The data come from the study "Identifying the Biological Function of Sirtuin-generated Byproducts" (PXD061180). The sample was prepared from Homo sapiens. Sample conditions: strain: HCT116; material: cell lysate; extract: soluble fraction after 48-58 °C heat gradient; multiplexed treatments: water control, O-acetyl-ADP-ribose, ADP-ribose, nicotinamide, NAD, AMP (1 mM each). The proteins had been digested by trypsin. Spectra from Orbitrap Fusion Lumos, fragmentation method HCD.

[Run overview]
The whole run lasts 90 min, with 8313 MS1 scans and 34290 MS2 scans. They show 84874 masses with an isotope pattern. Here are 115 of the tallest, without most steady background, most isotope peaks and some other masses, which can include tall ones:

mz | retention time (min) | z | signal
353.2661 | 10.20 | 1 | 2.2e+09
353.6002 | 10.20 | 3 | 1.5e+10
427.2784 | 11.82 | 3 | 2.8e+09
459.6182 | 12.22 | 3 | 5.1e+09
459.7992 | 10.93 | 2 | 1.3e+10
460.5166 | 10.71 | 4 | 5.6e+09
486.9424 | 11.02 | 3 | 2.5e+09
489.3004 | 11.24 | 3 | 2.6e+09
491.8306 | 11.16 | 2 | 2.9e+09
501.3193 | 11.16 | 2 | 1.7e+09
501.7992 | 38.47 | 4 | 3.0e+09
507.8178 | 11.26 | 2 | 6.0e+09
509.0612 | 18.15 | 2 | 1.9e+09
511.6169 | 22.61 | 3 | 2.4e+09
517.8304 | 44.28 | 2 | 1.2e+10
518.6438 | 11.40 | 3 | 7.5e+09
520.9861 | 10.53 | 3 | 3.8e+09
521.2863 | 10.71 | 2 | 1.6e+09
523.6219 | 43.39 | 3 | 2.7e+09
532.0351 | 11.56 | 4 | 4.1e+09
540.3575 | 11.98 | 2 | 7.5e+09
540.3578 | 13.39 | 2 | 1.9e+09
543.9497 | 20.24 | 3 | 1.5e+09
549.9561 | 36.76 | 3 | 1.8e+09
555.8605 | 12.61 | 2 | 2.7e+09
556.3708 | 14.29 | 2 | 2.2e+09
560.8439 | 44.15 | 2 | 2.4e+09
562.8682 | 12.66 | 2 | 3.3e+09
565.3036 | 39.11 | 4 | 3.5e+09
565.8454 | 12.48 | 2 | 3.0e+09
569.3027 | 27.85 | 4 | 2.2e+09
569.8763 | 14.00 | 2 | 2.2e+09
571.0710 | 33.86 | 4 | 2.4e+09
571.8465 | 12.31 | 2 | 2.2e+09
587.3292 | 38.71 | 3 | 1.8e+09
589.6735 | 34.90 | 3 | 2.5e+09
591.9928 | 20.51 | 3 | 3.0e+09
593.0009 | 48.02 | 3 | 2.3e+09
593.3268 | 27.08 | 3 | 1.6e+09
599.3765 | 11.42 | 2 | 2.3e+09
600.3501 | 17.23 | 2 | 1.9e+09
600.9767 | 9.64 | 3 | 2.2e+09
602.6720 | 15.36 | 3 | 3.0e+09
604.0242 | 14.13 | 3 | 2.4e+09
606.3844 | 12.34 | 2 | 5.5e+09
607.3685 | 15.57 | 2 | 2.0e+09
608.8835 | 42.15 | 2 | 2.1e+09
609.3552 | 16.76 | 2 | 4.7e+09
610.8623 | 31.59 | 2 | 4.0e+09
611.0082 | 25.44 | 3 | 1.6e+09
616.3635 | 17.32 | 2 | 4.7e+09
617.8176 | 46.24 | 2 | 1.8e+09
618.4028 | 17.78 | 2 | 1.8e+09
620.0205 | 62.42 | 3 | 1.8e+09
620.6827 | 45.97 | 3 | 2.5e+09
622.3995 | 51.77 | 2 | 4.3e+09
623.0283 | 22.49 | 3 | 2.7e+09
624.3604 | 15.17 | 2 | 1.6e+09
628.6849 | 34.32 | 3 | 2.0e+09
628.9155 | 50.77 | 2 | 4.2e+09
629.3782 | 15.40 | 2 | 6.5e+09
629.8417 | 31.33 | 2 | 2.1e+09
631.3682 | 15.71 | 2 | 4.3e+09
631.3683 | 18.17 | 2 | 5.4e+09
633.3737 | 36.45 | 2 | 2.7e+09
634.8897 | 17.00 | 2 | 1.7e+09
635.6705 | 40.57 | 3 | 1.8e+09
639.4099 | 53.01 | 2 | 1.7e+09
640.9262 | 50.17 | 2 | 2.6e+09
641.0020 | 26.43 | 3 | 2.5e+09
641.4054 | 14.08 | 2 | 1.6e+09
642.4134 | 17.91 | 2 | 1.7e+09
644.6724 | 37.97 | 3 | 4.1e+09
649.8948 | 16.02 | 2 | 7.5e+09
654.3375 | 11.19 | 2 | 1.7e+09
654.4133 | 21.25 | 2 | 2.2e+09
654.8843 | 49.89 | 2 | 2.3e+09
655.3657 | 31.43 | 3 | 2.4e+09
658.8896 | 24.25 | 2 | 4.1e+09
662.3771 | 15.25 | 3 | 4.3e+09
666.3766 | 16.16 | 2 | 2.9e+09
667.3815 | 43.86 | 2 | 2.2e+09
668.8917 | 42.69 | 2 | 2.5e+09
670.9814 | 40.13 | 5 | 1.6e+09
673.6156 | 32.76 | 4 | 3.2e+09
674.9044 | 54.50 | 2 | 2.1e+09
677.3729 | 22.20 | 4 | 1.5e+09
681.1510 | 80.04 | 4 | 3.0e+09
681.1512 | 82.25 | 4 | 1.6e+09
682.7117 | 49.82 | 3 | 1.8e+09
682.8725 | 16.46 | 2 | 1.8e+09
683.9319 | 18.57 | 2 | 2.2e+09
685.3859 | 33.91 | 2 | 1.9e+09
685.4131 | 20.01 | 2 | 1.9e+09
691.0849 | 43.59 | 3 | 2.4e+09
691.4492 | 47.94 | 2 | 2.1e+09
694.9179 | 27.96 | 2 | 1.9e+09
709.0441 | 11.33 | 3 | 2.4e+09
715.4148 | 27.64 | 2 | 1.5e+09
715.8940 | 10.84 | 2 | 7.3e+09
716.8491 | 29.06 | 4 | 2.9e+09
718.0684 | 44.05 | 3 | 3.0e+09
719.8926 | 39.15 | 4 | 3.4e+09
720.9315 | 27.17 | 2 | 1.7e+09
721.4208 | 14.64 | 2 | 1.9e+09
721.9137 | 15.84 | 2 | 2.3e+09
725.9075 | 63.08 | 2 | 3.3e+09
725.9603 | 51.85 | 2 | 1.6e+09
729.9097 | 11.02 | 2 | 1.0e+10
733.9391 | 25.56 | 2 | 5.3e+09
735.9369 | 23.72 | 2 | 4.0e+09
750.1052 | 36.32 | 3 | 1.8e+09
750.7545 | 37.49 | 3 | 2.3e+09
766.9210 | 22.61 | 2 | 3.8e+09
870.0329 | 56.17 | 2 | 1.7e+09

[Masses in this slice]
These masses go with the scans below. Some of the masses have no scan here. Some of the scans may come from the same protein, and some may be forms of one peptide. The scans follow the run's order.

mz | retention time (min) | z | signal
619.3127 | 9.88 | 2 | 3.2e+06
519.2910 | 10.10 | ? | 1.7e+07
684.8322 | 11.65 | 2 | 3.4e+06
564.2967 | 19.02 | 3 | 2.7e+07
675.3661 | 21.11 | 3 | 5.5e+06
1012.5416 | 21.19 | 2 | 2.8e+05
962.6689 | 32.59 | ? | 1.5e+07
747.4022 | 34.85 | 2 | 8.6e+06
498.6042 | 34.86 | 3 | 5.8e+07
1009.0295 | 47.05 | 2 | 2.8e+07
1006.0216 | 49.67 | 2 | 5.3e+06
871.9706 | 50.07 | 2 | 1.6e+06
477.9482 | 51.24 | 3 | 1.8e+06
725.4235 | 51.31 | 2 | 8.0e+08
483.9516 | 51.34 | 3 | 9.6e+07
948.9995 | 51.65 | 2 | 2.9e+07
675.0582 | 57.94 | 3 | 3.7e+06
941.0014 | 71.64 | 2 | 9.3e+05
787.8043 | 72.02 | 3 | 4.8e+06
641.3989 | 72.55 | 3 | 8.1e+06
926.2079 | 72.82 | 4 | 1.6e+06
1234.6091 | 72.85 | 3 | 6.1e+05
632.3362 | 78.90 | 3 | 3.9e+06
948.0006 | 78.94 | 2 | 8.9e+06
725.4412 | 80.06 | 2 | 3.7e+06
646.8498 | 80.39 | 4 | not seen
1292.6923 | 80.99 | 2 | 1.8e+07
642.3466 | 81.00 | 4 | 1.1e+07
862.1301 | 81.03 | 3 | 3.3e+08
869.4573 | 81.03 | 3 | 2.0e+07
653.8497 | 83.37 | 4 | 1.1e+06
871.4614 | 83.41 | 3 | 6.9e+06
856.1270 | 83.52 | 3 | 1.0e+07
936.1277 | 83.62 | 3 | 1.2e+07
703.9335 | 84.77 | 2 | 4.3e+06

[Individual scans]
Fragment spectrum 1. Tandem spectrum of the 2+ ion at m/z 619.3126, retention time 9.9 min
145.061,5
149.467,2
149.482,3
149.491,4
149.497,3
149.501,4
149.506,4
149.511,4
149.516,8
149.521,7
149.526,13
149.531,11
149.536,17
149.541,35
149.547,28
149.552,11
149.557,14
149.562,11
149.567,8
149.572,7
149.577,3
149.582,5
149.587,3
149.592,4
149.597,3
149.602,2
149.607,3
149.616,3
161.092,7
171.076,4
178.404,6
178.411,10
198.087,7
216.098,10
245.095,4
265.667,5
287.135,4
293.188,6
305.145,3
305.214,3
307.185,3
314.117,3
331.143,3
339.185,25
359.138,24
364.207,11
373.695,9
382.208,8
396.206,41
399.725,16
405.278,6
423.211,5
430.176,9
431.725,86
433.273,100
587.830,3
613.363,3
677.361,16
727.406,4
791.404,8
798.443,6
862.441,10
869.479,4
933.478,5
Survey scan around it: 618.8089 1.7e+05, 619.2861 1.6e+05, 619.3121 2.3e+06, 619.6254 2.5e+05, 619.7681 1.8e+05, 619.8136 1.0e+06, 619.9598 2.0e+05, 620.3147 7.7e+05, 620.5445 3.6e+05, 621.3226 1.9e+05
Best hit: (tmtpro)-QPM(ox)NAASGAA
Confidence: 99%
Could also be: none
What each peak is:
161.092 y2
305.145 y4
433.273 b1
677.361 b3
791.404 b4
862.441 b5
933.478 b6
287.135 y4-H2O
613.363 b3-CH4SO
727.406 b4-CH4SO
798.443 b5-CH4SO
869.479 b6-CH4SO
405.278 a1
198.087 int ASG-H2O
216.098 int ASG
359.138 int PM(ox)N
430.176 int PM(ox)NA
305.214 tag ion

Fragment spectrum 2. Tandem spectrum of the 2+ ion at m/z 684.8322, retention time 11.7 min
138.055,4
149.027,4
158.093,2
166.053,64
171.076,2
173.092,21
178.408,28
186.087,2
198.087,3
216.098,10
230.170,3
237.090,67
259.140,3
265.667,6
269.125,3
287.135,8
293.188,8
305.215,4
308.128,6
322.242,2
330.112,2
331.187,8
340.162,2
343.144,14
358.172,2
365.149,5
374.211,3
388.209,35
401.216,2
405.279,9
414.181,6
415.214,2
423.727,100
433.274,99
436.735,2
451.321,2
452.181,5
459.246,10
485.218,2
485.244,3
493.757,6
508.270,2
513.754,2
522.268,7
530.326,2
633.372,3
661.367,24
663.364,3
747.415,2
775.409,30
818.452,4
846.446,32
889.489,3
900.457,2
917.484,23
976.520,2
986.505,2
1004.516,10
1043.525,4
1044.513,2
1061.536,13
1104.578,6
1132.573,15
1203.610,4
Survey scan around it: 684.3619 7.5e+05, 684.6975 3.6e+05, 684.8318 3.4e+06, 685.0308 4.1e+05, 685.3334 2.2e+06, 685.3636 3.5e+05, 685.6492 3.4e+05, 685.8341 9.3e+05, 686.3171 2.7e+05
Best hit: (tmtpro)-QPMNAASGAAM(ox)
Confidence: 99%
Could also be: none
What each peak is:
166.053 y1
237.090 y2
308.128 y3
365.149 y4
452.181 y5
433.274 b1
530.326 b2
661.367 b3
775.409 b4
846.446 b5
917.484 b6
1004.516 b7
1061.536 b8
1132.573 b9
1203.610 b10
173.092 y2-CH4SO
900.457 b6-NH3
986.505 b7-H2O
1043.525 b8-H2O
1044.513 b8-NH3
405.279 a1
633.372 a3
747.415 a4
818.452 a5
889.489 a6
976.520 a7
1104.578 a9
158.093 int NA-CO
186.087 int NA
198.087 int ASG-H2O
216.098 int ASG
287.135 int AASG
343.144 int PMN
414.181 int PMNA
485.218 int PMNAA
305.215 tag ion

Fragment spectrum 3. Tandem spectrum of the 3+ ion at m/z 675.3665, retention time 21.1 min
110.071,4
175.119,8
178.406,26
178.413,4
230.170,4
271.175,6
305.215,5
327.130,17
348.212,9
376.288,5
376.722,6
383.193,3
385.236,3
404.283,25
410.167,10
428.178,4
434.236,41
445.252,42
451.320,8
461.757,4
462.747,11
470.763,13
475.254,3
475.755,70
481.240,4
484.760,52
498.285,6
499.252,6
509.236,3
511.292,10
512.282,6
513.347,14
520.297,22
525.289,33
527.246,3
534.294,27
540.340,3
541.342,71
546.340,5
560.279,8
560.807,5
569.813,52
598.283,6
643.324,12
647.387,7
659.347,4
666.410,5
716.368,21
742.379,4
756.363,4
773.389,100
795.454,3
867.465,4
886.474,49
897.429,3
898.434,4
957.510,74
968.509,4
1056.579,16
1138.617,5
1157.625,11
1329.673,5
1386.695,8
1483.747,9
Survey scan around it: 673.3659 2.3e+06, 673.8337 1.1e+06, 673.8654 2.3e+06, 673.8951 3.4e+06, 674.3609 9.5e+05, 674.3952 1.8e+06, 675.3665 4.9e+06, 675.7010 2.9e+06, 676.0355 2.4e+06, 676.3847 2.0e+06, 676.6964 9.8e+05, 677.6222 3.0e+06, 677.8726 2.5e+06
Best hit: (tmtpro)-VHPGGDTVAIGGVDGNVR
Confidence: 99%
Could also be: none
What each peak is:
175.119 y1
445.252 y4
560.279 y5
659.347 y6
716.368 y7
773.389 y8
886.474 y9
957.510 y10
1056.579 y11
1157.625 y12
1329.673 y14
1386.695 y15
1483.747 y16
742.379 y16++
404.283 b1
541.342 b2
271.175 b2++
348.212 b4++
376.722 b5++
867.465 b6
434.236 b6++
968.509 b7
484.760 b7++
534.294 b8++
1138.617 b9
569.813 b9++
756.363 y8-NH3
475.755 b7-H2O++
525.289 b8-H2O++
560.807 b9-H2O++
376.288 a1
513.347 a2
327.130 int PGGD
428.178 int PGGDT
527.246 int PGGDTV
110.071 imm(H)
305.215 tag ion

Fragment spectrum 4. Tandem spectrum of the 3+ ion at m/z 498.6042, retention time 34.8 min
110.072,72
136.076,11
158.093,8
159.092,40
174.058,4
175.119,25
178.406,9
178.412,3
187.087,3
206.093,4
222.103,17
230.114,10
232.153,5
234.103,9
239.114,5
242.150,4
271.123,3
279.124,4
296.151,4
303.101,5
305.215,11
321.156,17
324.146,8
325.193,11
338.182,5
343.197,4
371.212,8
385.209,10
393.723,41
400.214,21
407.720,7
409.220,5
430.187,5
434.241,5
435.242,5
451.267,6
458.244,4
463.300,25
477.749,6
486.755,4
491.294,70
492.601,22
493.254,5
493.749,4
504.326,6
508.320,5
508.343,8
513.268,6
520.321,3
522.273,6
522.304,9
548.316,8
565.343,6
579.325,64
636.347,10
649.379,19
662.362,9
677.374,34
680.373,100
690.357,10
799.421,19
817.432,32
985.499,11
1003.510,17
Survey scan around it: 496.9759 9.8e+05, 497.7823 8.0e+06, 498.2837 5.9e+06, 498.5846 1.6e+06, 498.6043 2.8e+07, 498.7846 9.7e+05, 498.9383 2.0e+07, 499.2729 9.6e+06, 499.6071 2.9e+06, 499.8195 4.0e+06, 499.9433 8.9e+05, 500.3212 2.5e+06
Best hit: (tmtpro)-WWHTGALYR
Confidence: 99%
Could also be: none
What each peak is:
175.119 y1
338.182 y2
451.267 y3
522.304 y4
579.325 y5
680.373 y6
817.432 y7
409.220 y7++
1003.510 y8
491.294 b1
677.374 b2
407.720 b3++
458.244 b4++
486.755 b5++
522.273 b6++
158.093 y1-NH3
321.156 y2-NH3
434.241 y3-NH3
662.362 y6-H2O
799.421 y7-H2O
400.214 y7-H2O++
985.499 y8-H2O
493.254 y8-H2O++
493.749 y8-NH3++
477.749 b5-H2O++
513.268 b6-H2O++
463.300 a1
649.379 a2
492.601 prec-H2O+++
230.114 int TGA
239.114 int HT
242.150 int GAL
296.151 int WH-CO
324.146 int WH
343.197 int TGAL
110.072 imm(H)
136.076 imm(Y)
159.092 imm(W)
305.215 tag ion

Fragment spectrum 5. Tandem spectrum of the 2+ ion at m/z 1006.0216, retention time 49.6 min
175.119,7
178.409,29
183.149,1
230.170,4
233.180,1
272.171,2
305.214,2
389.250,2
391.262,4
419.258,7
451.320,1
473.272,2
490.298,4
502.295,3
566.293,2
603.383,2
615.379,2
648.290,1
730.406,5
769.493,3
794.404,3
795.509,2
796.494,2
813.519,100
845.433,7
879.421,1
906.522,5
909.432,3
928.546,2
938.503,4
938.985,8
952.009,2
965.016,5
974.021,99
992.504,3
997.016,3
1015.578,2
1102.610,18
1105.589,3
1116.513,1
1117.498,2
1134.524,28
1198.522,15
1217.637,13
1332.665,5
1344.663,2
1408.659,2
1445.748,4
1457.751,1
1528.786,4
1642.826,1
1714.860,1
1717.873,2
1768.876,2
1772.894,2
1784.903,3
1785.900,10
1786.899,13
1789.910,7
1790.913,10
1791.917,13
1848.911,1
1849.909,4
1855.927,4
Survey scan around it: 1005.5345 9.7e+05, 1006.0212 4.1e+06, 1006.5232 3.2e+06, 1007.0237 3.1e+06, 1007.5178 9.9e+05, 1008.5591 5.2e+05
Best hit: (tmtpro)-NM(ox)LDDSSDPILTTIR
Confidence: 99%
Could also be: none
What each peak is:
175.119 y1
389.250 y3
490.298 y4
603.383 y5
813.519 y7
928.546 y8
1015.578 y9
1102.610 y10
1217.637 y11
1332.665 y12
1445.748 y13
419.258 b1
566.293 b2
794.404 b4
909.432 b5
1198.522 b8
1408.659 b10
473.272 y4-NH3
795.509 y7-H2O
796.494 y7-NH3
1528.786 y14-CH4SO
502.295 b2-CH4SO
615.379 b3-CH4SO
730.406 b4-CH4SO
845.433 b5-CH4SO
1134.524 b8-CH4SO
1344.663 b10-CH4SO
1457.751 b11-CH4SO
391.262 a1
974.021 prec-CH4SO++
997.016 prec-H2O++
305.214 tag ion

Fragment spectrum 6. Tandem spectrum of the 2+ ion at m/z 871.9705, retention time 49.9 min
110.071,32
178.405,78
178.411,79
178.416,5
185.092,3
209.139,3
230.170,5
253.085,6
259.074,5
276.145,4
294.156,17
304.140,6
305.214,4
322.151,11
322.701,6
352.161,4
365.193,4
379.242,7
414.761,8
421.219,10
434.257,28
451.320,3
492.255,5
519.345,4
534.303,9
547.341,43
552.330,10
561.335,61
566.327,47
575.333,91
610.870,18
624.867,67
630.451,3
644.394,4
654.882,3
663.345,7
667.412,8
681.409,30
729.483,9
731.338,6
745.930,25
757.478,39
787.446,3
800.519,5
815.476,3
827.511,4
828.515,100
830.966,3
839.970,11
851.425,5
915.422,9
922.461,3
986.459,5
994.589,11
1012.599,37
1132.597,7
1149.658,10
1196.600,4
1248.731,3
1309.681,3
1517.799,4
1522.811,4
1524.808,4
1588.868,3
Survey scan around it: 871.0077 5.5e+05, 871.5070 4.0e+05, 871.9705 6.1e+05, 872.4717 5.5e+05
Best hit: (tmtpro)-ELPIAPSHVIEM(ox)S
Confidence: 99%
Could also be: none
What each peak is:
253.085 y2
731.338 y6
915.422 y8
986.459 y9
1196.600 y11
1309.681 y12
434.257 b1
547.341 b2
644.394 b3
757.478 b4
828.515 b5
1012.599 b7
1149.658 b8
575.333 b8++
1248.731 b9
624.867 b9++
681.409 b10++
745.930 b11++
851.425 y8-CH4SO
922.461 y9-CH4SO
1132.597 y11-CH4SO
994.589 b7-H2O
566.327 b8-H2O++
519.345 a2
729.483 a4
800.519 a5
839.970 prec-CH4SO++
185.092 int PS
304.140 int PSH-H2O
322.151 int PSH
421.219 int PSHV
534.303 int PSHVI
663.345 int PSHVIE
110.071 imm(H)
305.214 tag ion

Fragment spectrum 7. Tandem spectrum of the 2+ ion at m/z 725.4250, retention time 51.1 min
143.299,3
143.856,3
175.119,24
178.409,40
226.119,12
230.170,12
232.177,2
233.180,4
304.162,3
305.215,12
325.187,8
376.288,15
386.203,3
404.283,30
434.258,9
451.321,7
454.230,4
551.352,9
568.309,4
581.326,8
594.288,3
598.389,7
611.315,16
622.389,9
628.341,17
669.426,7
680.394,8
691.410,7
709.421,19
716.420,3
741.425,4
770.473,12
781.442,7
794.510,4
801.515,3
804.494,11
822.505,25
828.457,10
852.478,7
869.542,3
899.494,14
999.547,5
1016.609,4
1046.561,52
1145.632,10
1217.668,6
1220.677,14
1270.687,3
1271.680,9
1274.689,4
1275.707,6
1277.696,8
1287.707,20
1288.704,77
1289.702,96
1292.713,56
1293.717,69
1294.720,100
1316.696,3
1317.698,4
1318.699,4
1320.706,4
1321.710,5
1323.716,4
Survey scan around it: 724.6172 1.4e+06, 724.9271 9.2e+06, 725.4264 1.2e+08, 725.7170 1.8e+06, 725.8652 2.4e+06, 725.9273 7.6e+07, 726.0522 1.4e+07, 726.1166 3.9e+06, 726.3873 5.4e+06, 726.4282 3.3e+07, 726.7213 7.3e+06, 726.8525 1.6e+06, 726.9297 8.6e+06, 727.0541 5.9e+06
Best hit: (tmtpro)-VFASLPQVER
Confidence: 99%
Could also be: none
What each peak is:
175.119 y1
304.162 y2
628.341 y5
741.425 y6
828.457 y7
899.494 y8
1046.561 y9
404.283 b1
551.352 b2
622.389 b3
709.421 b4
822.505 b5
386.203 y3-NH3
611.315 y5-NH3
691.410 b4-H2O
804.494 b5-H2O
376.288 a1
794.510 a5
716.420 prec-H2O++
325.187 int PQV
454.230 int PQVE
305.215 tag ion
Probably mixed in: (tmtpro)-EFVTAFK(tmtpro) (2+, m/z 725.43): y1 451.321, b2 581.326, y2 598.389, y3 669.426, b3 680.394, y4 770.473, b4 781.442, b5 852.478, y5 869.542, b6 999.547, y6 1016.609

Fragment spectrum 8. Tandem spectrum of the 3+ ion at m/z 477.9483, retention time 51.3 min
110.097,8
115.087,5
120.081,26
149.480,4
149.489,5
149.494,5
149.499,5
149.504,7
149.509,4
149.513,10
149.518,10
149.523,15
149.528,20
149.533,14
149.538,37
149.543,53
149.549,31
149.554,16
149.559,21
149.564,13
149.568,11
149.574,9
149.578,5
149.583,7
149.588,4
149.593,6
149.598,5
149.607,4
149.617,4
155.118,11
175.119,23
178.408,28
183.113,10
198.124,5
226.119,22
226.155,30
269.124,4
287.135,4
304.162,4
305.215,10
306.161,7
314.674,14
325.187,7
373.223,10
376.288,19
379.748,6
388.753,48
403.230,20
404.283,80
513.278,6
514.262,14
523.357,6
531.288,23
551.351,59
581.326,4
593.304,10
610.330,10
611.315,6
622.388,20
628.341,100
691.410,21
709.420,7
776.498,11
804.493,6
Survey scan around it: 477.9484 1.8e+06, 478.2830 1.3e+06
Relative to scan 7, this peptide measures about 18.01 Da lighter. Shared peaks include that scan's b1, b2, b3, y1, y2 and y5. Moved by the same mass: that scan's b4 to 691.410, b5 to 804.493.
Best hit: (tmtpro)-VFAS(-h2o)LPQVER
Confidence: 75%
Could also be: none
What each peak is:
175.119 y1
304.162 y2
403.230 y3
531.288 y4
628.341 y5
314.674 y5++
404.283 b1
551.351 b2
622.388 b3
691.410 b4
804.493 b5
287.135 y2-NH3
513.278 y4-H2O
514.262 y4-NH3
610.330 y5-H2O
611.315 y5-NH3
306.161 y5-NH3++
376.288 a1
523.357 a2
776.498 a5
155.118 int S(-h2o)L-CO
183.113 int S(-h2o)L
198.124 int PQ-CO
226.119 int PQ
325.187 int PQV
120.081 imm(F)
305.215 tag ion

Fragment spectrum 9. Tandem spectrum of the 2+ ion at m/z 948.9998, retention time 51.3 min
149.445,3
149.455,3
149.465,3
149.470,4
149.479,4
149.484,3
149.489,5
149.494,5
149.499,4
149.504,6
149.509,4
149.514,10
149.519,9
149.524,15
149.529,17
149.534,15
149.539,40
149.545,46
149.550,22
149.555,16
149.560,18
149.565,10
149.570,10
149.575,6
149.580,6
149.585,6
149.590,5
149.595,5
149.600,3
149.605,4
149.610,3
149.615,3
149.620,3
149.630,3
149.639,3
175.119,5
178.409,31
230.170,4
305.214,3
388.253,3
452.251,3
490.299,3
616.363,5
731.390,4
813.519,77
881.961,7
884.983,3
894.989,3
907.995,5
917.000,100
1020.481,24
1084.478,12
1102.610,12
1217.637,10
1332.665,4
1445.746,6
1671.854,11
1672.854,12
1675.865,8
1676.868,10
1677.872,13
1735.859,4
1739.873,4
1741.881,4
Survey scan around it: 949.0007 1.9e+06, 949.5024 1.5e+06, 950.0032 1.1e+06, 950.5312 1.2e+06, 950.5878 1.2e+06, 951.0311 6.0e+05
Compared with scan 5, this peptide measures about 114.04 Da lighter. The peaks in common include scan 5's y1, y4, y7, y10, y11, y12 and y13. Moved by the same mass: that scan's b2 to 452.251 (b1 here), b8 to 1084.478 (b7 here).
Best hit: (tmtpro)-M(ox)LDDSSDPILTTIR
Confidence: 99%
Could also be: none
What each peak is:
175.119 y1
490.299 y4
813.519 y7
1102.610 y10
1217.637 y11
1332.665 y12
1445.746 y13
452.251 b1
1084.478 b7
616.363 b3-CH4SO
731.390 b4-CH4SO
1020.481 b7-CH4SO
917.000 prec-CH4SO++
305.214 tag ion

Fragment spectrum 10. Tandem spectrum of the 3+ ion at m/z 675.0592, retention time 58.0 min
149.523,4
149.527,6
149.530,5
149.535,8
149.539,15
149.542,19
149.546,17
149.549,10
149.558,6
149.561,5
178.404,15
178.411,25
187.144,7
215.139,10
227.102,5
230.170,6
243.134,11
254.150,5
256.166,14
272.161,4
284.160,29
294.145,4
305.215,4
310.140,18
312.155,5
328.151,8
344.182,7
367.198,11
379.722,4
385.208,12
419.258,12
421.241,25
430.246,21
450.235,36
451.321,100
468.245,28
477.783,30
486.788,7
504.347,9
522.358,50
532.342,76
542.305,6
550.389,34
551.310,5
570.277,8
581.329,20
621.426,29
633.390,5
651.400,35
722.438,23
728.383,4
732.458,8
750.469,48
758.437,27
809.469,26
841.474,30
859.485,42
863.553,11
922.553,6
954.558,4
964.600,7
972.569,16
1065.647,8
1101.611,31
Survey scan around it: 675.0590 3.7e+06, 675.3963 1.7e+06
Best hit: (tmtpro)-NIPETLELSAEAK(tmtpro)
Confidence: 99%
Could also be: none
What each peak is:
451.321 y1
522.358 y2
651.400 y3
722.438 y4
809.469 y5
922.553 y6
419.258 b1
532.342 b2
758.437 b4
859.485 b5
972.569 b6
1101.611 b7
633.390 y3-H2O
841.474 b5-H2O
954.558 b6-H2O
504.347 a2
187.144 int TL-CO
215.139 int TL
227.102 int PE
243.134 int LE
254.150 int LSA-H2O
272.161 int LSA
310.140 int PET-H2O
328.151 int PET
344.182 int ETL
570.277 int PETLE
305.215 tag ion

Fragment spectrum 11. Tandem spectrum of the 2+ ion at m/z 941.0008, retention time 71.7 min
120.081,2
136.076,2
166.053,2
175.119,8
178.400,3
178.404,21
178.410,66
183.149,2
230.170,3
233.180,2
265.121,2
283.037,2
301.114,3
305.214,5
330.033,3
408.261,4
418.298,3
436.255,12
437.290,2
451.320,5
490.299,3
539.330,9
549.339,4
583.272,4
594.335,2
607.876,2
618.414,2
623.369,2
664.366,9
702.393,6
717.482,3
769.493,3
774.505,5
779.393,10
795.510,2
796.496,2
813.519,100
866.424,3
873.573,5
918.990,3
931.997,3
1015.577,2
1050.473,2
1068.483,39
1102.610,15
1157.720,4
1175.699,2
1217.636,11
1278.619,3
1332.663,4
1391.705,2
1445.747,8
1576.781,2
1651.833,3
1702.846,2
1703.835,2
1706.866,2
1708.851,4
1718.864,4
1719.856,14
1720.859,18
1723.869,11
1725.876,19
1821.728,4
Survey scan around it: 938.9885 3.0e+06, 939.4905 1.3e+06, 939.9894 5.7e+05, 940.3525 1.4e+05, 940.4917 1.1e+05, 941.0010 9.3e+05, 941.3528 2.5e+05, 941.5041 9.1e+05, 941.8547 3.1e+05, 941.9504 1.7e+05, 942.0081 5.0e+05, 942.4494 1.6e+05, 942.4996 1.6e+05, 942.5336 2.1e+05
Relative to scan 9, the neutral mass is about 16.00 Da lighter. Shared peaks include scan 9's y1, y4, y7, y10, y11, y12 and y13. Moved by the same mass: that scan's b1 to 436.255, b7 to 1068.483.
Best hit: (tmtpro)-MLDDSSDPILTTIR
Confidence: 99%
Could also be: none
What each peak is:
175.119 y1
490.299 y4
813.519 y7
1015.577 y9
1102.610 y10
1217.636 y11
1332.663 y12
1445.747 y13
436.255 b1
549.339 b2
664.366 b3
779.393 b4
866.424 b5
1068.483 b7
1278.619 b9
1391.705 b10
795.510 y7-H2O
796.496 y7-NH3
1050.473 b7-H2O
408.261 a1
931.997 prec-H2O++
305.214 tag ion

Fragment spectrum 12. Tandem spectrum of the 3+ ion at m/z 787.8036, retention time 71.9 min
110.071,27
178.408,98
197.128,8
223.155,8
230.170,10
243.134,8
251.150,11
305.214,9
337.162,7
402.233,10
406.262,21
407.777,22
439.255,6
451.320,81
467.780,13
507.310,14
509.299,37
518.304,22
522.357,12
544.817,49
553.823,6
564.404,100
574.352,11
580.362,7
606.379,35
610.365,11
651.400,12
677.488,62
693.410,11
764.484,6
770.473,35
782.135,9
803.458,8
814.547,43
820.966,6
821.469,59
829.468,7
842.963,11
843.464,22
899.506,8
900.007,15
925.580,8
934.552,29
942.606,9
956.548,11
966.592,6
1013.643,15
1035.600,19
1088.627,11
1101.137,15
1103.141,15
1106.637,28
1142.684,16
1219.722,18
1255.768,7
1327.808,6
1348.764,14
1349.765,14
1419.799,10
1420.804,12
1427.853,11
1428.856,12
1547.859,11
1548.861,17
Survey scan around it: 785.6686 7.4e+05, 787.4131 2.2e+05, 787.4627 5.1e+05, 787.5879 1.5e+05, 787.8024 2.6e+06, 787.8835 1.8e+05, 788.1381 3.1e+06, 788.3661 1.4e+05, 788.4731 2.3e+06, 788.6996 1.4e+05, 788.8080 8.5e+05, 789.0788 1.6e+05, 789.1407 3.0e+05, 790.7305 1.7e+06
Best hit: (tmtpro)-TTVSQITAIEAQHLLK(tmtpro)
Confidence: 99%
Could also be: none
What each peak is:
451.320 y1
564.404 y2
677.488 y3
814.547 y4
407.777 y4++
942.606 y5
1013.643 y6
1142.684 y7
1255.768 y8
1427.853 y10
406.262 b1
507.310 b2
606.379 b3
693.410 b4
821.469 b5
934.552 b6
1035.600 b7
1106.637 b8
1219.722 b9
1348.764 b10
1419.799 b11
1547.859 b12
842.963 b13++
899.506 b14++
925.580 y5-NH3
803.458 b5-H2O
1088.627 b8-H2O
782.135 prec-NH3+++
223.155 int HL-CO
243.134 int IE
251.150 int HL
337.162 int AQH
110.071 imm(H)
305.214 tag ion
843.464 b13++ iso1
900.007 b14++ iso1
1349.765 b10 iso1
1420.804 b11 iso1
1428.856 y10 iso1
1548.861 b12 iso1

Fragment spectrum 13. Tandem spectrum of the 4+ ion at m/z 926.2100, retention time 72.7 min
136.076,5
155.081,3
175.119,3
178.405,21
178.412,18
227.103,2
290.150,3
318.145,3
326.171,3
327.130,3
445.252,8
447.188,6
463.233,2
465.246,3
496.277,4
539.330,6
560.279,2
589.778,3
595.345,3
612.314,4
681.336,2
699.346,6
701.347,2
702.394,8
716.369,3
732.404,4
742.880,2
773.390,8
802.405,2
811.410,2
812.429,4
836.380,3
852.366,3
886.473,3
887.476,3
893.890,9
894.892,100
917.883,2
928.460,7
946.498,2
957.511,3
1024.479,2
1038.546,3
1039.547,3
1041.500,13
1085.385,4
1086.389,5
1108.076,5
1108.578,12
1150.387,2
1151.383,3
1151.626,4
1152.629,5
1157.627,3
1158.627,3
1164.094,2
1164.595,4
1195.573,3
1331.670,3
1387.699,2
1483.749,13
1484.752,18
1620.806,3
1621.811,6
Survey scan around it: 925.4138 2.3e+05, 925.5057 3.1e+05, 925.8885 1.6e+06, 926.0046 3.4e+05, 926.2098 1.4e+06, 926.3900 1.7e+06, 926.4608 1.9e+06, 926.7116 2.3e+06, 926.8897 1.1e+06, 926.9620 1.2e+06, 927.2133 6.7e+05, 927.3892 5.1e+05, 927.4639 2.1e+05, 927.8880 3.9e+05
Against scan 3, the neutral mass is about 1677.73 Da heavier. Shared peaks include scan 3's y4, y5, y7, y8, y9, y10, y12 and y16.
Best hit: (tmtpro)-C(cam)FSIDNPGYEPEVVAVHPGGDTVAIGGVDGNVR
Confidence: 99%
Could also be: none
What each peak is:
175.119 y1
445.252 y4
560.279 y5
716.369 y7
773.390 y8
886.473 y9
957.511 y10
1157.627 y12
1483.749 y16
1620.806 y17
1108.076 y23++
465.246 b1
612.314 b2
699.346 b3
812.429 b4
1041.500 b6
1195.573 b8
1039.547 y11-NH3
1164.094 y24-NH3++
681.336 b3-H2O
1024.479 b6-NH3
318.145 int PGY
326.171 int PEV
327.130 int DNP
447.188 int PGYE
496.277 int PEVVA
595.345 int PEVVAV
136.076 imm(Y)
887.476 y9 iso1
1108.578 y23++ iso1
1158.627 y12 iso1
1164.595 y24-NH3++ iso1
1484.752 y16 iso1
1621.811 y17 iso1

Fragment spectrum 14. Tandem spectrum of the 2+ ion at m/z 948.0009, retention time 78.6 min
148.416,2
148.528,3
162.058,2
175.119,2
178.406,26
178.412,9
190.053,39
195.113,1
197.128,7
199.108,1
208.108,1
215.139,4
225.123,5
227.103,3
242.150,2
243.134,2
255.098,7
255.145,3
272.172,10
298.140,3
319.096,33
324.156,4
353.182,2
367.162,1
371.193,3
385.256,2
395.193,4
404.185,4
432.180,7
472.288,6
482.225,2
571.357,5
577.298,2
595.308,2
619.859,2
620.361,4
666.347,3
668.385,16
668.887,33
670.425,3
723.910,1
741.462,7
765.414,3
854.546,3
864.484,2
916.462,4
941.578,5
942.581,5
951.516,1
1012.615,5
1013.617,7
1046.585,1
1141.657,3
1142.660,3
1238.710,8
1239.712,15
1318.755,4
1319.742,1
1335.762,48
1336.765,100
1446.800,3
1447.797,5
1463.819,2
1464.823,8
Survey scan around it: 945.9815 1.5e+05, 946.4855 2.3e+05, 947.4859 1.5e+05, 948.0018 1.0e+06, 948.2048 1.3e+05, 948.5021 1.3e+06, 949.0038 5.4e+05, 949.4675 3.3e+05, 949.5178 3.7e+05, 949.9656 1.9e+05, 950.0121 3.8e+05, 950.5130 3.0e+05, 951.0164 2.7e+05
Best hit: (ac)-M(ox)ELQPPEASIAVVSIPR
Confidence: 99%
Could also be: none
What each peak is:
175.119 y1
272.172 y2
385.256 y3
472.288 y4
571.357 y5
670.425 y6
741.462 y7
854.546 y8
941.578 y9
1012.615 y10
1141.657 y11
1238.710 y12
619.859 y12++
1335.762 y13
668.385 y13++
1463.819 y14
190.053 b1
319.096 b2
432.180 b3
255.145 y2-NH3
1446.800 y14-NH3
255.098 b2-CH4SO
162.058 a1
404.185 a3
195.113 int PP
199.108 int PE-CO
215.139 int EL-CO
225.123 int EL-H2O
227.103 int PE
242.150 int LQ
243.134 int EL
298.140 int PEA
324.156 int PPE
353.182 int ELQ-H2O
371.193 int ELQ
395.193 int PPEA
482.225 int PPEAS
595.308 int PPEASI
942.581 y9 iso1
1142.660 y11 iso1
1447.797 y14-NH3 iso1

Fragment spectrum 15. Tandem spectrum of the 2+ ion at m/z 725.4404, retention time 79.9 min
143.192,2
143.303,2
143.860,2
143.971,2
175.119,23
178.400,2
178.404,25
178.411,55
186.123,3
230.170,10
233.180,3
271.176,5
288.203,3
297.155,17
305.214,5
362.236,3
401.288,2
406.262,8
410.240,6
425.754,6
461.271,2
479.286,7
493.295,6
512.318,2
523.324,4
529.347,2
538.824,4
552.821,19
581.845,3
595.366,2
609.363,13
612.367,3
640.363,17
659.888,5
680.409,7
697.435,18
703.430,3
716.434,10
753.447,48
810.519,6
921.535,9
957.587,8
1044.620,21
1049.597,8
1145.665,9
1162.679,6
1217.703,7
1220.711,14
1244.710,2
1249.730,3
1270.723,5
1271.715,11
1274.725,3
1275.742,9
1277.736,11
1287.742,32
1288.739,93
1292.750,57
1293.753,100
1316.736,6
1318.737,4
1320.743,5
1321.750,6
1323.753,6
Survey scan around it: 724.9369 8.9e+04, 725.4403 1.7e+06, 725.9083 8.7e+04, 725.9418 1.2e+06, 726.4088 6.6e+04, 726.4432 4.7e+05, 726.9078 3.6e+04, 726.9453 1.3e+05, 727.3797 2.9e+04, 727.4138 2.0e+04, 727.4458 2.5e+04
Best hit: (tmtpro)-TSFLPAQLLR
Confidence: 99%
Could also be: none
What each peak is:
175.119 y1
288.203 y2
401.288 y3
529.347 y4
697.435 y6
810.519 y7
957.587 y8
1044.620 y9
406.262 b1
493.295 b2
640.363 b3
753.447 b4
921.535 b6
1049.597 b7
1162.679 b8
271.176 y2-NH3
512.318 y4-NH3
680.409 y6-NH3
612.367 a3
716.434 prec-H2O++
297.155 int PAQ
410.240 int LPAQ
523.324 int PAQLL
305.214 tag ion

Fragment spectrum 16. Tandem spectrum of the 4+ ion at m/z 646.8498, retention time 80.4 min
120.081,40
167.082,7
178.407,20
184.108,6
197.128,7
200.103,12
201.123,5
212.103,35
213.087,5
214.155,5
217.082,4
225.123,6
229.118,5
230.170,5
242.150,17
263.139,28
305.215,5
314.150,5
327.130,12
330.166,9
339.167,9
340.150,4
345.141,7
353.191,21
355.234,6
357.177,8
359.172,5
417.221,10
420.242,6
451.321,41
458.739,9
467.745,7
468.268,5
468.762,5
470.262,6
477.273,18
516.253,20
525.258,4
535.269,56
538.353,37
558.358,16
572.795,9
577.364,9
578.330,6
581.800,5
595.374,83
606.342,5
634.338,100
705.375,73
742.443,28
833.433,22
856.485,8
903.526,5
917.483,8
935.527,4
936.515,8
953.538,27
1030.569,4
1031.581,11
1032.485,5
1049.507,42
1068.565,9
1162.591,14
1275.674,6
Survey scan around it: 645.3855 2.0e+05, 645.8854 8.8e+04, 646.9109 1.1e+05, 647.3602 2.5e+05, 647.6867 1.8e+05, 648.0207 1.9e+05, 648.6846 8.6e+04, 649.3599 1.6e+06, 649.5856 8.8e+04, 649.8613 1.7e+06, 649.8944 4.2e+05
Best hit: (tmtpro)-DDVAQTDLLQIDPNFGSK(tmtpro)
Confidence: 99%
Could also be: none
What each peak is:
451.321 y1
538.353 y2
595.374 y3
742.443 y4
856.485 y5
953.538 y6
477.273 y6++
1068.565 y7
420.242 b1
535.269 b2
634.338 b3
705.375 b4
833.433 b5
1049.507 b7
1162.591 b8
1275.674 b9
577.364 y3-H2O
935.527 y6-H2O
936.515 y6-NH3
468.268 y6-H2O++
468.762 y6-NH3++
1032.485 b7-NH3
606.342 a3
184.108 int PN-CO
200.103 int AQ
201.123 int DL-CO
212.103 int PN
213.087 int DP
214.155 int LQ-CO
217.082 int TD
229.118 int DL
242.150 int LQ
327.130 int DPN
330.166 int TDL
345.141 int QTD
355.234 int LLQ
357.177 int QID
359.172 int PNF
470.262 int DLLQ
120.081 imm(F)
305.215 tag ion

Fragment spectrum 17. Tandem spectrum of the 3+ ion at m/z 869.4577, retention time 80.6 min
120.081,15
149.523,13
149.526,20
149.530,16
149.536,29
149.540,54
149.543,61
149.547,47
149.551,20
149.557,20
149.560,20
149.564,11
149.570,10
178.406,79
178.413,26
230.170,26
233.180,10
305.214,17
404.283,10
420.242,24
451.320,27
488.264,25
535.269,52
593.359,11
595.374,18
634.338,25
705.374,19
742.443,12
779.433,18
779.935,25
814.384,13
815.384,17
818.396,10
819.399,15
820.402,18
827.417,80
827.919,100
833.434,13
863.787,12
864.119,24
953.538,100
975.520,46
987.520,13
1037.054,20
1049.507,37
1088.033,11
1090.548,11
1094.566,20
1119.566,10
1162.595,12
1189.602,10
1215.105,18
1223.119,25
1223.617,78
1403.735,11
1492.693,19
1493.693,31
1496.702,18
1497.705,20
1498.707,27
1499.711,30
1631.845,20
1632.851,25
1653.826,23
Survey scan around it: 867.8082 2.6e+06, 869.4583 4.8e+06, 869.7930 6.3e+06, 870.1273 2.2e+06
Relative to scan 16, the neutral mass is about 21.98 Da heavier. Shared peaks include that scan's b4, b5, b7, b8, y1, y3, y4 and y6. Moved by the same mass: that scan's y7 to 1090.548.
Best hit: (tmtpro)-DDVAQTDLLQIDPNFGSK(tmtpro) + a sodium ion in place of a proton (+21.982 Da) (site open)
Confidence: 90%
Could also be: none
What each peak is:
451.320 y1
595.374 y3
742.443 y4
953.538 y6
1090.548 y7
779.433 y11++
420.242 b1
535.269 b2
634.338 b3
705.374 b4
833.434 b5
1049.507 b7
1162.595 b8
1403.735 b10
1653.826 b12
863.787 prec-NH3+++
120.081 imm(F)
305.214 tag ion
779.935 y11++ iso1
864.119 prec-NH3+++ iso1

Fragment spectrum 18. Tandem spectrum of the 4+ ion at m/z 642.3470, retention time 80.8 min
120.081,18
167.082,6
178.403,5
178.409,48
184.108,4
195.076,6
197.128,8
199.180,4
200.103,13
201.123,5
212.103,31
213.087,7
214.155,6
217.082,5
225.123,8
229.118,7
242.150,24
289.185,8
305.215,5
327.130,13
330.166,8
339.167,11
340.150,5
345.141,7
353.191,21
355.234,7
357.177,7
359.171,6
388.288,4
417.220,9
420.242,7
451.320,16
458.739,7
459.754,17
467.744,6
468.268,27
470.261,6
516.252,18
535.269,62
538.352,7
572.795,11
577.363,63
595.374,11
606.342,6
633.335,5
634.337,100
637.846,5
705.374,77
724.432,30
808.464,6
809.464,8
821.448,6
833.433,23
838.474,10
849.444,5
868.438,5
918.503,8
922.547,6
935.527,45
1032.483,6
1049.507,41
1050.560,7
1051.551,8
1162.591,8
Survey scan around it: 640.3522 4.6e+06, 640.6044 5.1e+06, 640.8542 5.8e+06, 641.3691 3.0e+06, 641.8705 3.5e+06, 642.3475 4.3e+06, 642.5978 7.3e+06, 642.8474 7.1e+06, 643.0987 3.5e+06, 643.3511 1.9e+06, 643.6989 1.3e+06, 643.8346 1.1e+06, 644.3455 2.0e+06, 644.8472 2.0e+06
Best hit: none found

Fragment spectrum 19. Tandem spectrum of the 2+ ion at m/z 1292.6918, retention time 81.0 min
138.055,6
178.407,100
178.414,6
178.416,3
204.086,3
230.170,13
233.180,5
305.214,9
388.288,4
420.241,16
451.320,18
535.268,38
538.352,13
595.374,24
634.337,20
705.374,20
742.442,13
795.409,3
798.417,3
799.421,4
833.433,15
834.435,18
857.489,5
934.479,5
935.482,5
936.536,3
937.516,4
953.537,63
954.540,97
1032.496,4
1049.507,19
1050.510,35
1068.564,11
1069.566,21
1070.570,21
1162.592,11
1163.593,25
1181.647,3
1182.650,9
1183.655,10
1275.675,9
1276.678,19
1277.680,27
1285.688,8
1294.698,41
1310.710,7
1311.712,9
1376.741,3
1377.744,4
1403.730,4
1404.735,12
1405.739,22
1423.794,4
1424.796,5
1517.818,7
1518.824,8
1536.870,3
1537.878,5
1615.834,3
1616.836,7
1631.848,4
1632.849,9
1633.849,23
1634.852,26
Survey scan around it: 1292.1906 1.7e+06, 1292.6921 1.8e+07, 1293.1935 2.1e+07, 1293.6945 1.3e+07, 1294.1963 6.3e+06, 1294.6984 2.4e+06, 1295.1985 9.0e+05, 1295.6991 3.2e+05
Same neutral mass as scan 16, at another charge. Shared peaks include that scan's b8, b9, y1, y2, y3, y4, y6 and y7.
Best hit: (tmtpro)-DDVAQTDLLQIDPNFGSK(tmtpro)
Confidence: 99%
Could also be: none
What each peak is:
451.320 y1
538.352 y2
595.374 y3
742.442 y4
953.537 y6
1068.564 y7
1181.647 y8
420.241 b1
535.268 b2
634.337 b3
705.374 b4
833.433 b5
934.479 b6
1049.507 b7
1162.592 b8
1275.675 b9
1403.730 b10
1631.848 b12
305.214 tag ion
935.482 b6 iso1

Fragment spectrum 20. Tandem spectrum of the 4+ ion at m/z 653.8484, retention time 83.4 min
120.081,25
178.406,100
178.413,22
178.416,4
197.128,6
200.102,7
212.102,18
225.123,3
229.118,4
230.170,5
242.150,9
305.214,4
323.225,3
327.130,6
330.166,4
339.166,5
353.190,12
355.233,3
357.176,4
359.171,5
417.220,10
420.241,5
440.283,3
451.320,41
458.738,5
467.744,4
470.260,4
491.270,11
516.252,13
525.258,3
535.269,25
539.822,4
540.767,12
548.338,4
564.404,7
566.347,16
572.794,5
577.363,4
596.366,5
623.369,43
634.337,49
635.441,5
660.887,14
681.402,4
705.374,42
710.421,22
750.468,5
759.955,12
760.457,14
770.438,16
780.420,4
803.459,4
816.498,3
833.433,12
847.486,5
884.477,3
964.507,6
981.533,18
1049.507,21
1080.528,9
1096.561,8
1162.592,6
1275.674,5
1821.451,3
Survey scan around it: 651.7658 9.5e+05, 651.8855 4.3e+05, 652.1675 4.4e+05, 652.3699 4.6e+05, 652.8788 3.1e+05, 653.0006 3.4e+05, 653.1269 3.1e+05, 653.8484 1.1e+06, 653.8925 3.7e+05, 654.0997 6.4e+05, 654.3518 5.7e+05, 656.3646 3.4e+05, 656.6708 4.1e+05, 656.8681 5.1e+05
Relative to scan 16, this peptide measures about 27.99 Da heavier. The peaks in common include scan 16's b2, b3, b4, b5, b7, b8, b9 and y1. Shifted by that mass: scan 16's y2 to 566.347, y3 to 623.369, y4 to 770.438, y5 to 884.477, y6 to 981.533.
Best hit: (tmtpro)-DDVAQTDLLQIDPNFGS(fo)K(tmtpro)
Confidence: 90%
Could also be: none
What each peak is:
451.320 y1
566.347 y2
623.369 y3
770.438 y4
884.477 y5
981.533 y6
491.270 y6++
1096.561 y7
420.241 b1
535.269 b2
634.337 b3
705.374 b4
833.433 b5
1049.507 b7
1162.592 b8
1275.674 b9
548.338 y2-H2O
964.507 y6-NH3
200.102 int AQ
212.102 int PN
229.118 int DL
242.150 int LQ
327.130 int DPN
330.166 int TDL
355.233 int LLQ
357.176 int QID
359.171 int PNF
470.260 int DLLQ
120.081 imm(F)
305.214 tag ion

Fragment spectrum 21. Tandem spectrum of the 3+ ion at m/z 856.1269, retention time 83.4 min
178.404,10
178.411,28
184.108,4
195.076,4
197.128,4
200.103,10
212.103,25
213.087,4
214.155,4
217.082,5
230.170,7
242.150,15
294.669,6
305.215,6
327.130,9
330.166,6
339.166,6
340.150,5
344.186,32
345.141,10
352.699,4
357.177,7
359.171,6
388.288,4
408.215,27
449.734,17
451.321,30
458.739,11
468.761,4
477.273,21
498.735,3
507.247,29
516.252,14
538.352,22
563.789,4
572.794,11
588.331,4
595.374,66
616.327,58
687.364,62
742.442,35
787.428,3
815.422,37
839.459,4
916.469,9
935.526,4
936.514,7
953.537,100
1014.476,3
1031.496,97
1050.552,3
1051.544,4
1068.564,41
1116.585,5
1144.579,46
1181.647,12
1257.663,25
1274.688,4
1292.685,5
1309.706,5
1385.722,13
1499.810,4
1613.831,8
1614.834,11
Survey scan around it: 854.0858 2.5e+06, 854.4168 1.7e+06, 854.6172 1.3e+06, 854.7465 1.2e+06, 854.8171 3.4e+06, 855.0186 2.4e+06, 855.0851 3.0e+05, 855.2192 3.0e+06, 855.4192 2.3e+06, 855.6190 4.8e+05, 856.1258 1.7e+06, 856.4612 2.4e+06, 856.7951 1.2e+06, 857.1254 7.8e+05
Best hit: (tmtpro)-D(-h2o)DVAQTDLLQIDPNFGSK(tmtpro)
Confidence: 45%
Could also be: (tmtpro)-DD(-h2o)VAQTDLLQIDPNFGSK(tmtpro) [45%]
The fragments leave the site open.
What each peak is, assuming the first:
451.321 y1
538.352 y2
595.374 y3
742.442 y4
953.537 y6
477.273 y6++
1068.564 y7
1181.647 y8
1309.706 y9
616.327 b3
687.364 b4
815.422 b5
916.469 b6
1031.496 b7
1144.579 b8
1257.663 b9
1385.722 b10
1613.831 b12
839.459 y5-NH3
935.526 y6-H2O
936.514 y6-NH3
468.761 y6-NH3++
1050.552 y7-H2O
1051.544 y7-NH3
1292.685 y9-NH3
1014.476 b7-NH3
588.331 a3
787.428 a5
1116.585 a8
184.108 int PN-CO
200.103 int AQ
212.103 int PN
213.087 int DP
214.155 int LQ-CO
217.082 int TD
242.150 int LQ
327.130 int DPN
330.166 int TDL
345.141 int QTD
357.177 int QID
359.171 int PNF
305.215 tag ion
1614.834 b12 iso1

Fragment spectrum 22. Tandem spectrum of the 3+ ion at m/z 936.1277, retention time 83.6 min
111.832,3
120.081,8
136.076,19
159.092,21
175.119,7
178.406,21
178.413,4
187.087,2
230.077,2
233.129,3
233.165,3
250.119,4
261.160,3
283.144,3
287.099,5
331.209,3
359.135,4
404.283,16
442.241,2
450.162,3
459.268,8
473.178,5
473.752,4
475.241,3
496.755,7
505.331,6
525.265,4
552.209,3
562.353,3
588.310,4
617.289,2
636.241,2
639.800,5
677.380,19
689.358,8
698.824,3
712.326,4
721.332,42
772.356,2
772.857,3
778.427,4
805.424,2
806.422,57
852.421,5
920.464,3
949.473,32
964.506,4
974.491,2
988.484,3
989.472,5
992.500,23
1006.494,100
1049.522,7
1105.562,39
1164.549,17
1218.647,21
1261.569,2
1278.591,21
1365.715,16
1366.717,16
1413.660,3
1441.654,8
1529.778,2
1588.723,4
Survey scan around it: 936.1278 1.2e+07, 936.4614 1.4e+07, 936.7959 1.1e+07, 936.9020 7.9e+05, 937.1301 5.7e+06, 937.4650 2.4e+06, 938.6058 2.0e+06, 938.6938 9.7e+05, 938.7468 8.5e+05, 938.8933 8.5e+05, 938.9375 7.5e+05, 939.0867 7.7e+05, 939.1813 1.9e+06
Best hit: (tmtpro)-VTGDEWGDNYFLVGPYTEQGVR
Confidence: 99%
Could also be: none
What each peak is:
175.119 y1
331.209 y3
459.268 y4
588.310 y5
689.358 y6
852.421 y7
949.473 y8
475.241 y8++
1006.494 y9
1105.562 y10
1218.647 y11
1365.715 y12
404.283 b1
505.331 b2
562.353 b3
677.380 b4
806.422 b5
992.500 b6
1049.522 b7
1164.549 b8
1278.591 b9
1441.654 b10
1588.723 b11
442.241 y4-NH3
988.484 y9-H2O
989.472 y9-NH3
974.491 b6-H2O
1261.569 b9-NH3
778.427 a5
964.506 a6
1413.660 a10
230.077 int DN
233.165 int FL-CO
261.160 int FL
287.099 int GDN
359.135 int WGD
450.162 int GDNY
473.178 int WGDN
120.081 imm(F)
136.076 imm(Y)
159.092 imm(W)
1366.717 y12 iso1

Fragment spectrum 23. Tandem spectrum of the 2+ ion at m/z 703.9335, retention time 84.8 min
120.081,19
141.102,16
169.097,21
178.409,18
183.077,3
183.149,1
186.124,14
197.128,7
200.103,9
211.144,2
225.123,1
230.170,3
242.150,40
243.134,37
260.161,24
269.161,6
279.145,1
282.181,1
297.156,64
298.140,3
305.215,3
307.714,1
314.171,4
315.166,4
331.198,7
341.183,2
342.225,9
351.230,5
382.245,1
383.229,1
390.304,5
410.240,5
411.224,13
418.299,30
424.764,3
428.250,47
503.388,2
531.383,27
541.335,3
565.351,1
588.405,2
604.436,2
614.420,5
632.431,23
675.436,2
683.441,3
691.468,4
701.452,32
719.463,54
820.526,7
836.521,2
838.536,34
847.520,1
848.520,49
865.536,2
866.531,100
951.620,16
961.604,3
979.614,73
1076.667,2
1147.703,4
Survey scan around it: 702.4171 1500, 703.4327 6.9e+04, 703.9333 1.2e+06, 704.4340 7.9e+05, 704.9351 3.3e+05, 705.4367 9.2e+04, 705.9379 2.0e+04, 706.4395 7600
Best hit: (tmtpro)-LLTSFLPAQL
Confidence: 99%
Could also be: none
What each peak is:
260.161 y2
331.198 y3
428.250 y4
541.335 y5
418.299 b1
531.383 b2
632.431 b3
719.463 b4
866.531 b5
979.614 b6
1076.667 b7
1147.703 b8
242.150 y2-H2O
243.134 y2-NH3
314.171 y3-NH3
410.240 y4-H2O
411.224 y4-NH3
614.420 b3-H2O
701.452 b4-H2O
848.520 b5-H2O
961.604 b6-H2O
390.304 a1
503.388 a2
604.436 a3
691.468 a4
838.536 a5
951.620 a6
141.102 int PA-CO
169.097 int PA
183.149 int LP-CO
200.103 int AQ
211.144 int LP
282.181 int LPA
297.156 int PAQ
120.081 imm(F)
305.215 tag ion

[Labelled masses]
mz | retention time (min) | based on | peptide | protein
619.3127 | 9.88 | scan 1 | (tmtpro)-QPM(ox)NAASGAA | SLC3A2
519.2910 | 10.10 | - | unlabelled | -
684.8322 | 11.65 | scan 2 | (tmtpro)-QPMNAASGAAM(ox) | SLC3A2
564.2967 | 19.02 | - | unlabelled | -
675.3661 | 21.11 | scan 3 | (tmtpro)-VHPGGDTVAIGGVDGNVR | WDR1
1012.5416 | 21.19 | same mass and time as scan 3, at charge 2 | (tmtpro)-VHPGGDTVAIGGVDGNVR | WDR1
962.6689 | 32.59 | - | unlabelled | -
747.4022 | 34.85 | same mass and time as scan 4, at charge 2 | (tmtpro)-WWHTGALYR | SLC3A2
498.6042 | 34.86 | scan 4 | (tmtpro)-WWHTGALYR | SLC3A2
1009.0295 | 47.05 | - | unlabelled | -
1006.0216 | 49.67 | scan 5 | (tmtpro)-NM(ox)LDDSSDPILTTIR | GYS1
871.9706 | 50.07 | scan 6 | (tmtpro)-ELPIAPSHVIEM(ox)S | RBM33
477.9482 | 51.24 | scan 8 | (tmtpro)-VFAS(-h2o)LPQVER (uncertain) | WDR1, if the peptide is right
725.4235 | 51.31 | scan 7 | (tmtpro)-VFASLPQVER | WDR1
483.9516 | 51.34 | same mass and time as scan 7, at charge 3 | (tmtpro)-VFASLPQVER | WDR1
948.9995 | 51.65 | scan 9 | (tmtpro)-M(ox)LDDSSDPILTTIR | GYS1
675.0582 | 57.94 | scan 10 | (tmtpro)-NIPETLELSAEAK(tmtpro) | RBM33
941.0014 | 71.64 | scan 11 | (tmtpro)-MLDDSSDPILTTIR | GYS1
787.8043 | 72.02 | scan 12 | (tmtpro)-TTVSQITAIEAQHLLK(tmtpro) | GYS1
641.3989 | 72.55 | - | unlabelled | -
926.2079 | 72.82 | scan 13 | (tmtpro)-C(cam)FSIDNPGYEPEVVAVHPGGDTVAIGGVDGNVR | WDR1
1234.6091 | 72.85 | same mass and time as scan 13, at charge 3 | (tmtpro)-C(cam)FSIDNPGYEPEVVAVHPGGDTVAIGGVDGNVR | WDR1
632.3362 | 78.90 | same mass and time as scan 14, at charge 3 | (ac)-M(ox)ELQPPEASIAVVSIPR | SLC3A2
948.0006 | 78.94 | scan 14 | (ac)-M(ox)ELQPPEASIAVVSIPR | SLC3A2
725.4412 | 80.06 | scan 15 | (tmtpro)-TSFLPAQLLR | SLC3A2
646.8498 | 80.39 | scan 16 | (tmtpro)-DDVAQTDLLQIDPNFGSK(tmtpro) | SLC3A2
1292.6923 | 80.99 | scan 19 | (tmtpro)-DDVAQTDLLQIDPNFGSK(tmtpro) | SLC3A2
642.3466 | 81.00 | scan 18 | unlabelled | -
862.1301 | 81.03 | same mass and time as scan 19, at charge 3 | (tmtpro)-DDVAQTDLLQIDPNFGSK(tmtpro) | SLC3A2
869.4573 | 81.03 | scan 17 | (tmtpro)-DDVAQTDLLQIDPNFGSK(tmtpro) plus a sodium ion in place of a proton (+21.982 Da), site not determined | SLC3A2
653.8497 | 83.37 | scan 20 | (tmtpro)-DDVAQTDLLQIDPNFGS(fo)K(tmtpro) | SLC3A2
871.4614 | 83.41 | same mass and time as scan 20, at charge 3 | (tmtpro)-DDVAQTDLLQIDPNFGS(fo)K(tmtpro) | SLC3A2
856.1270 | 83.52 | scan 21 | (tmtpro)-D(-h2o)DVAQTDLLQIDPNFGSK(tmtpro) (site uncertain) | SLC3A2
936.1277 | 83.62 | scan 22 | (tmtpro)-VTGDEWGDNYFLVGPYTEQGVR | GYS1
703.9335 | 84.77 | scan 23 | (tmtpro)-LLTSFLPAQL | SLC3A2

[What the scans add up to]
- Scans 1, 2, 4, 14, 15, 16, 17, 19, 20, 21 and 23: 7 peptides of Amino acid transporter heavy chain SLC3A2 (SLC3A2, P08195). These scans cover residues 1-17, 123-133, 218-226, 270-287 and 440-451 of its 630 residues.
- Scans 3, 7 and 13: 3 peptides of WD repeat-containing protein 1 (WDR1, O75083). These scans cover residues 8-17 and 438-470 of its 606 residues. Scan 8 may belong here too.
- Scans 5, 9, 11, 12 and 22: 4 peptides of Glycogen [starch] synthase, muscle (GYS1, P13807). These scans cover residues 53-74, 256-271 and 447-461 of its 737 residues.
- Scans 6 and 10: 2 peptides of RNA-binding protein 33 (RBM33, Q96EV2). These scans cover residues 241-253 and 710-722 of its 1170 residues.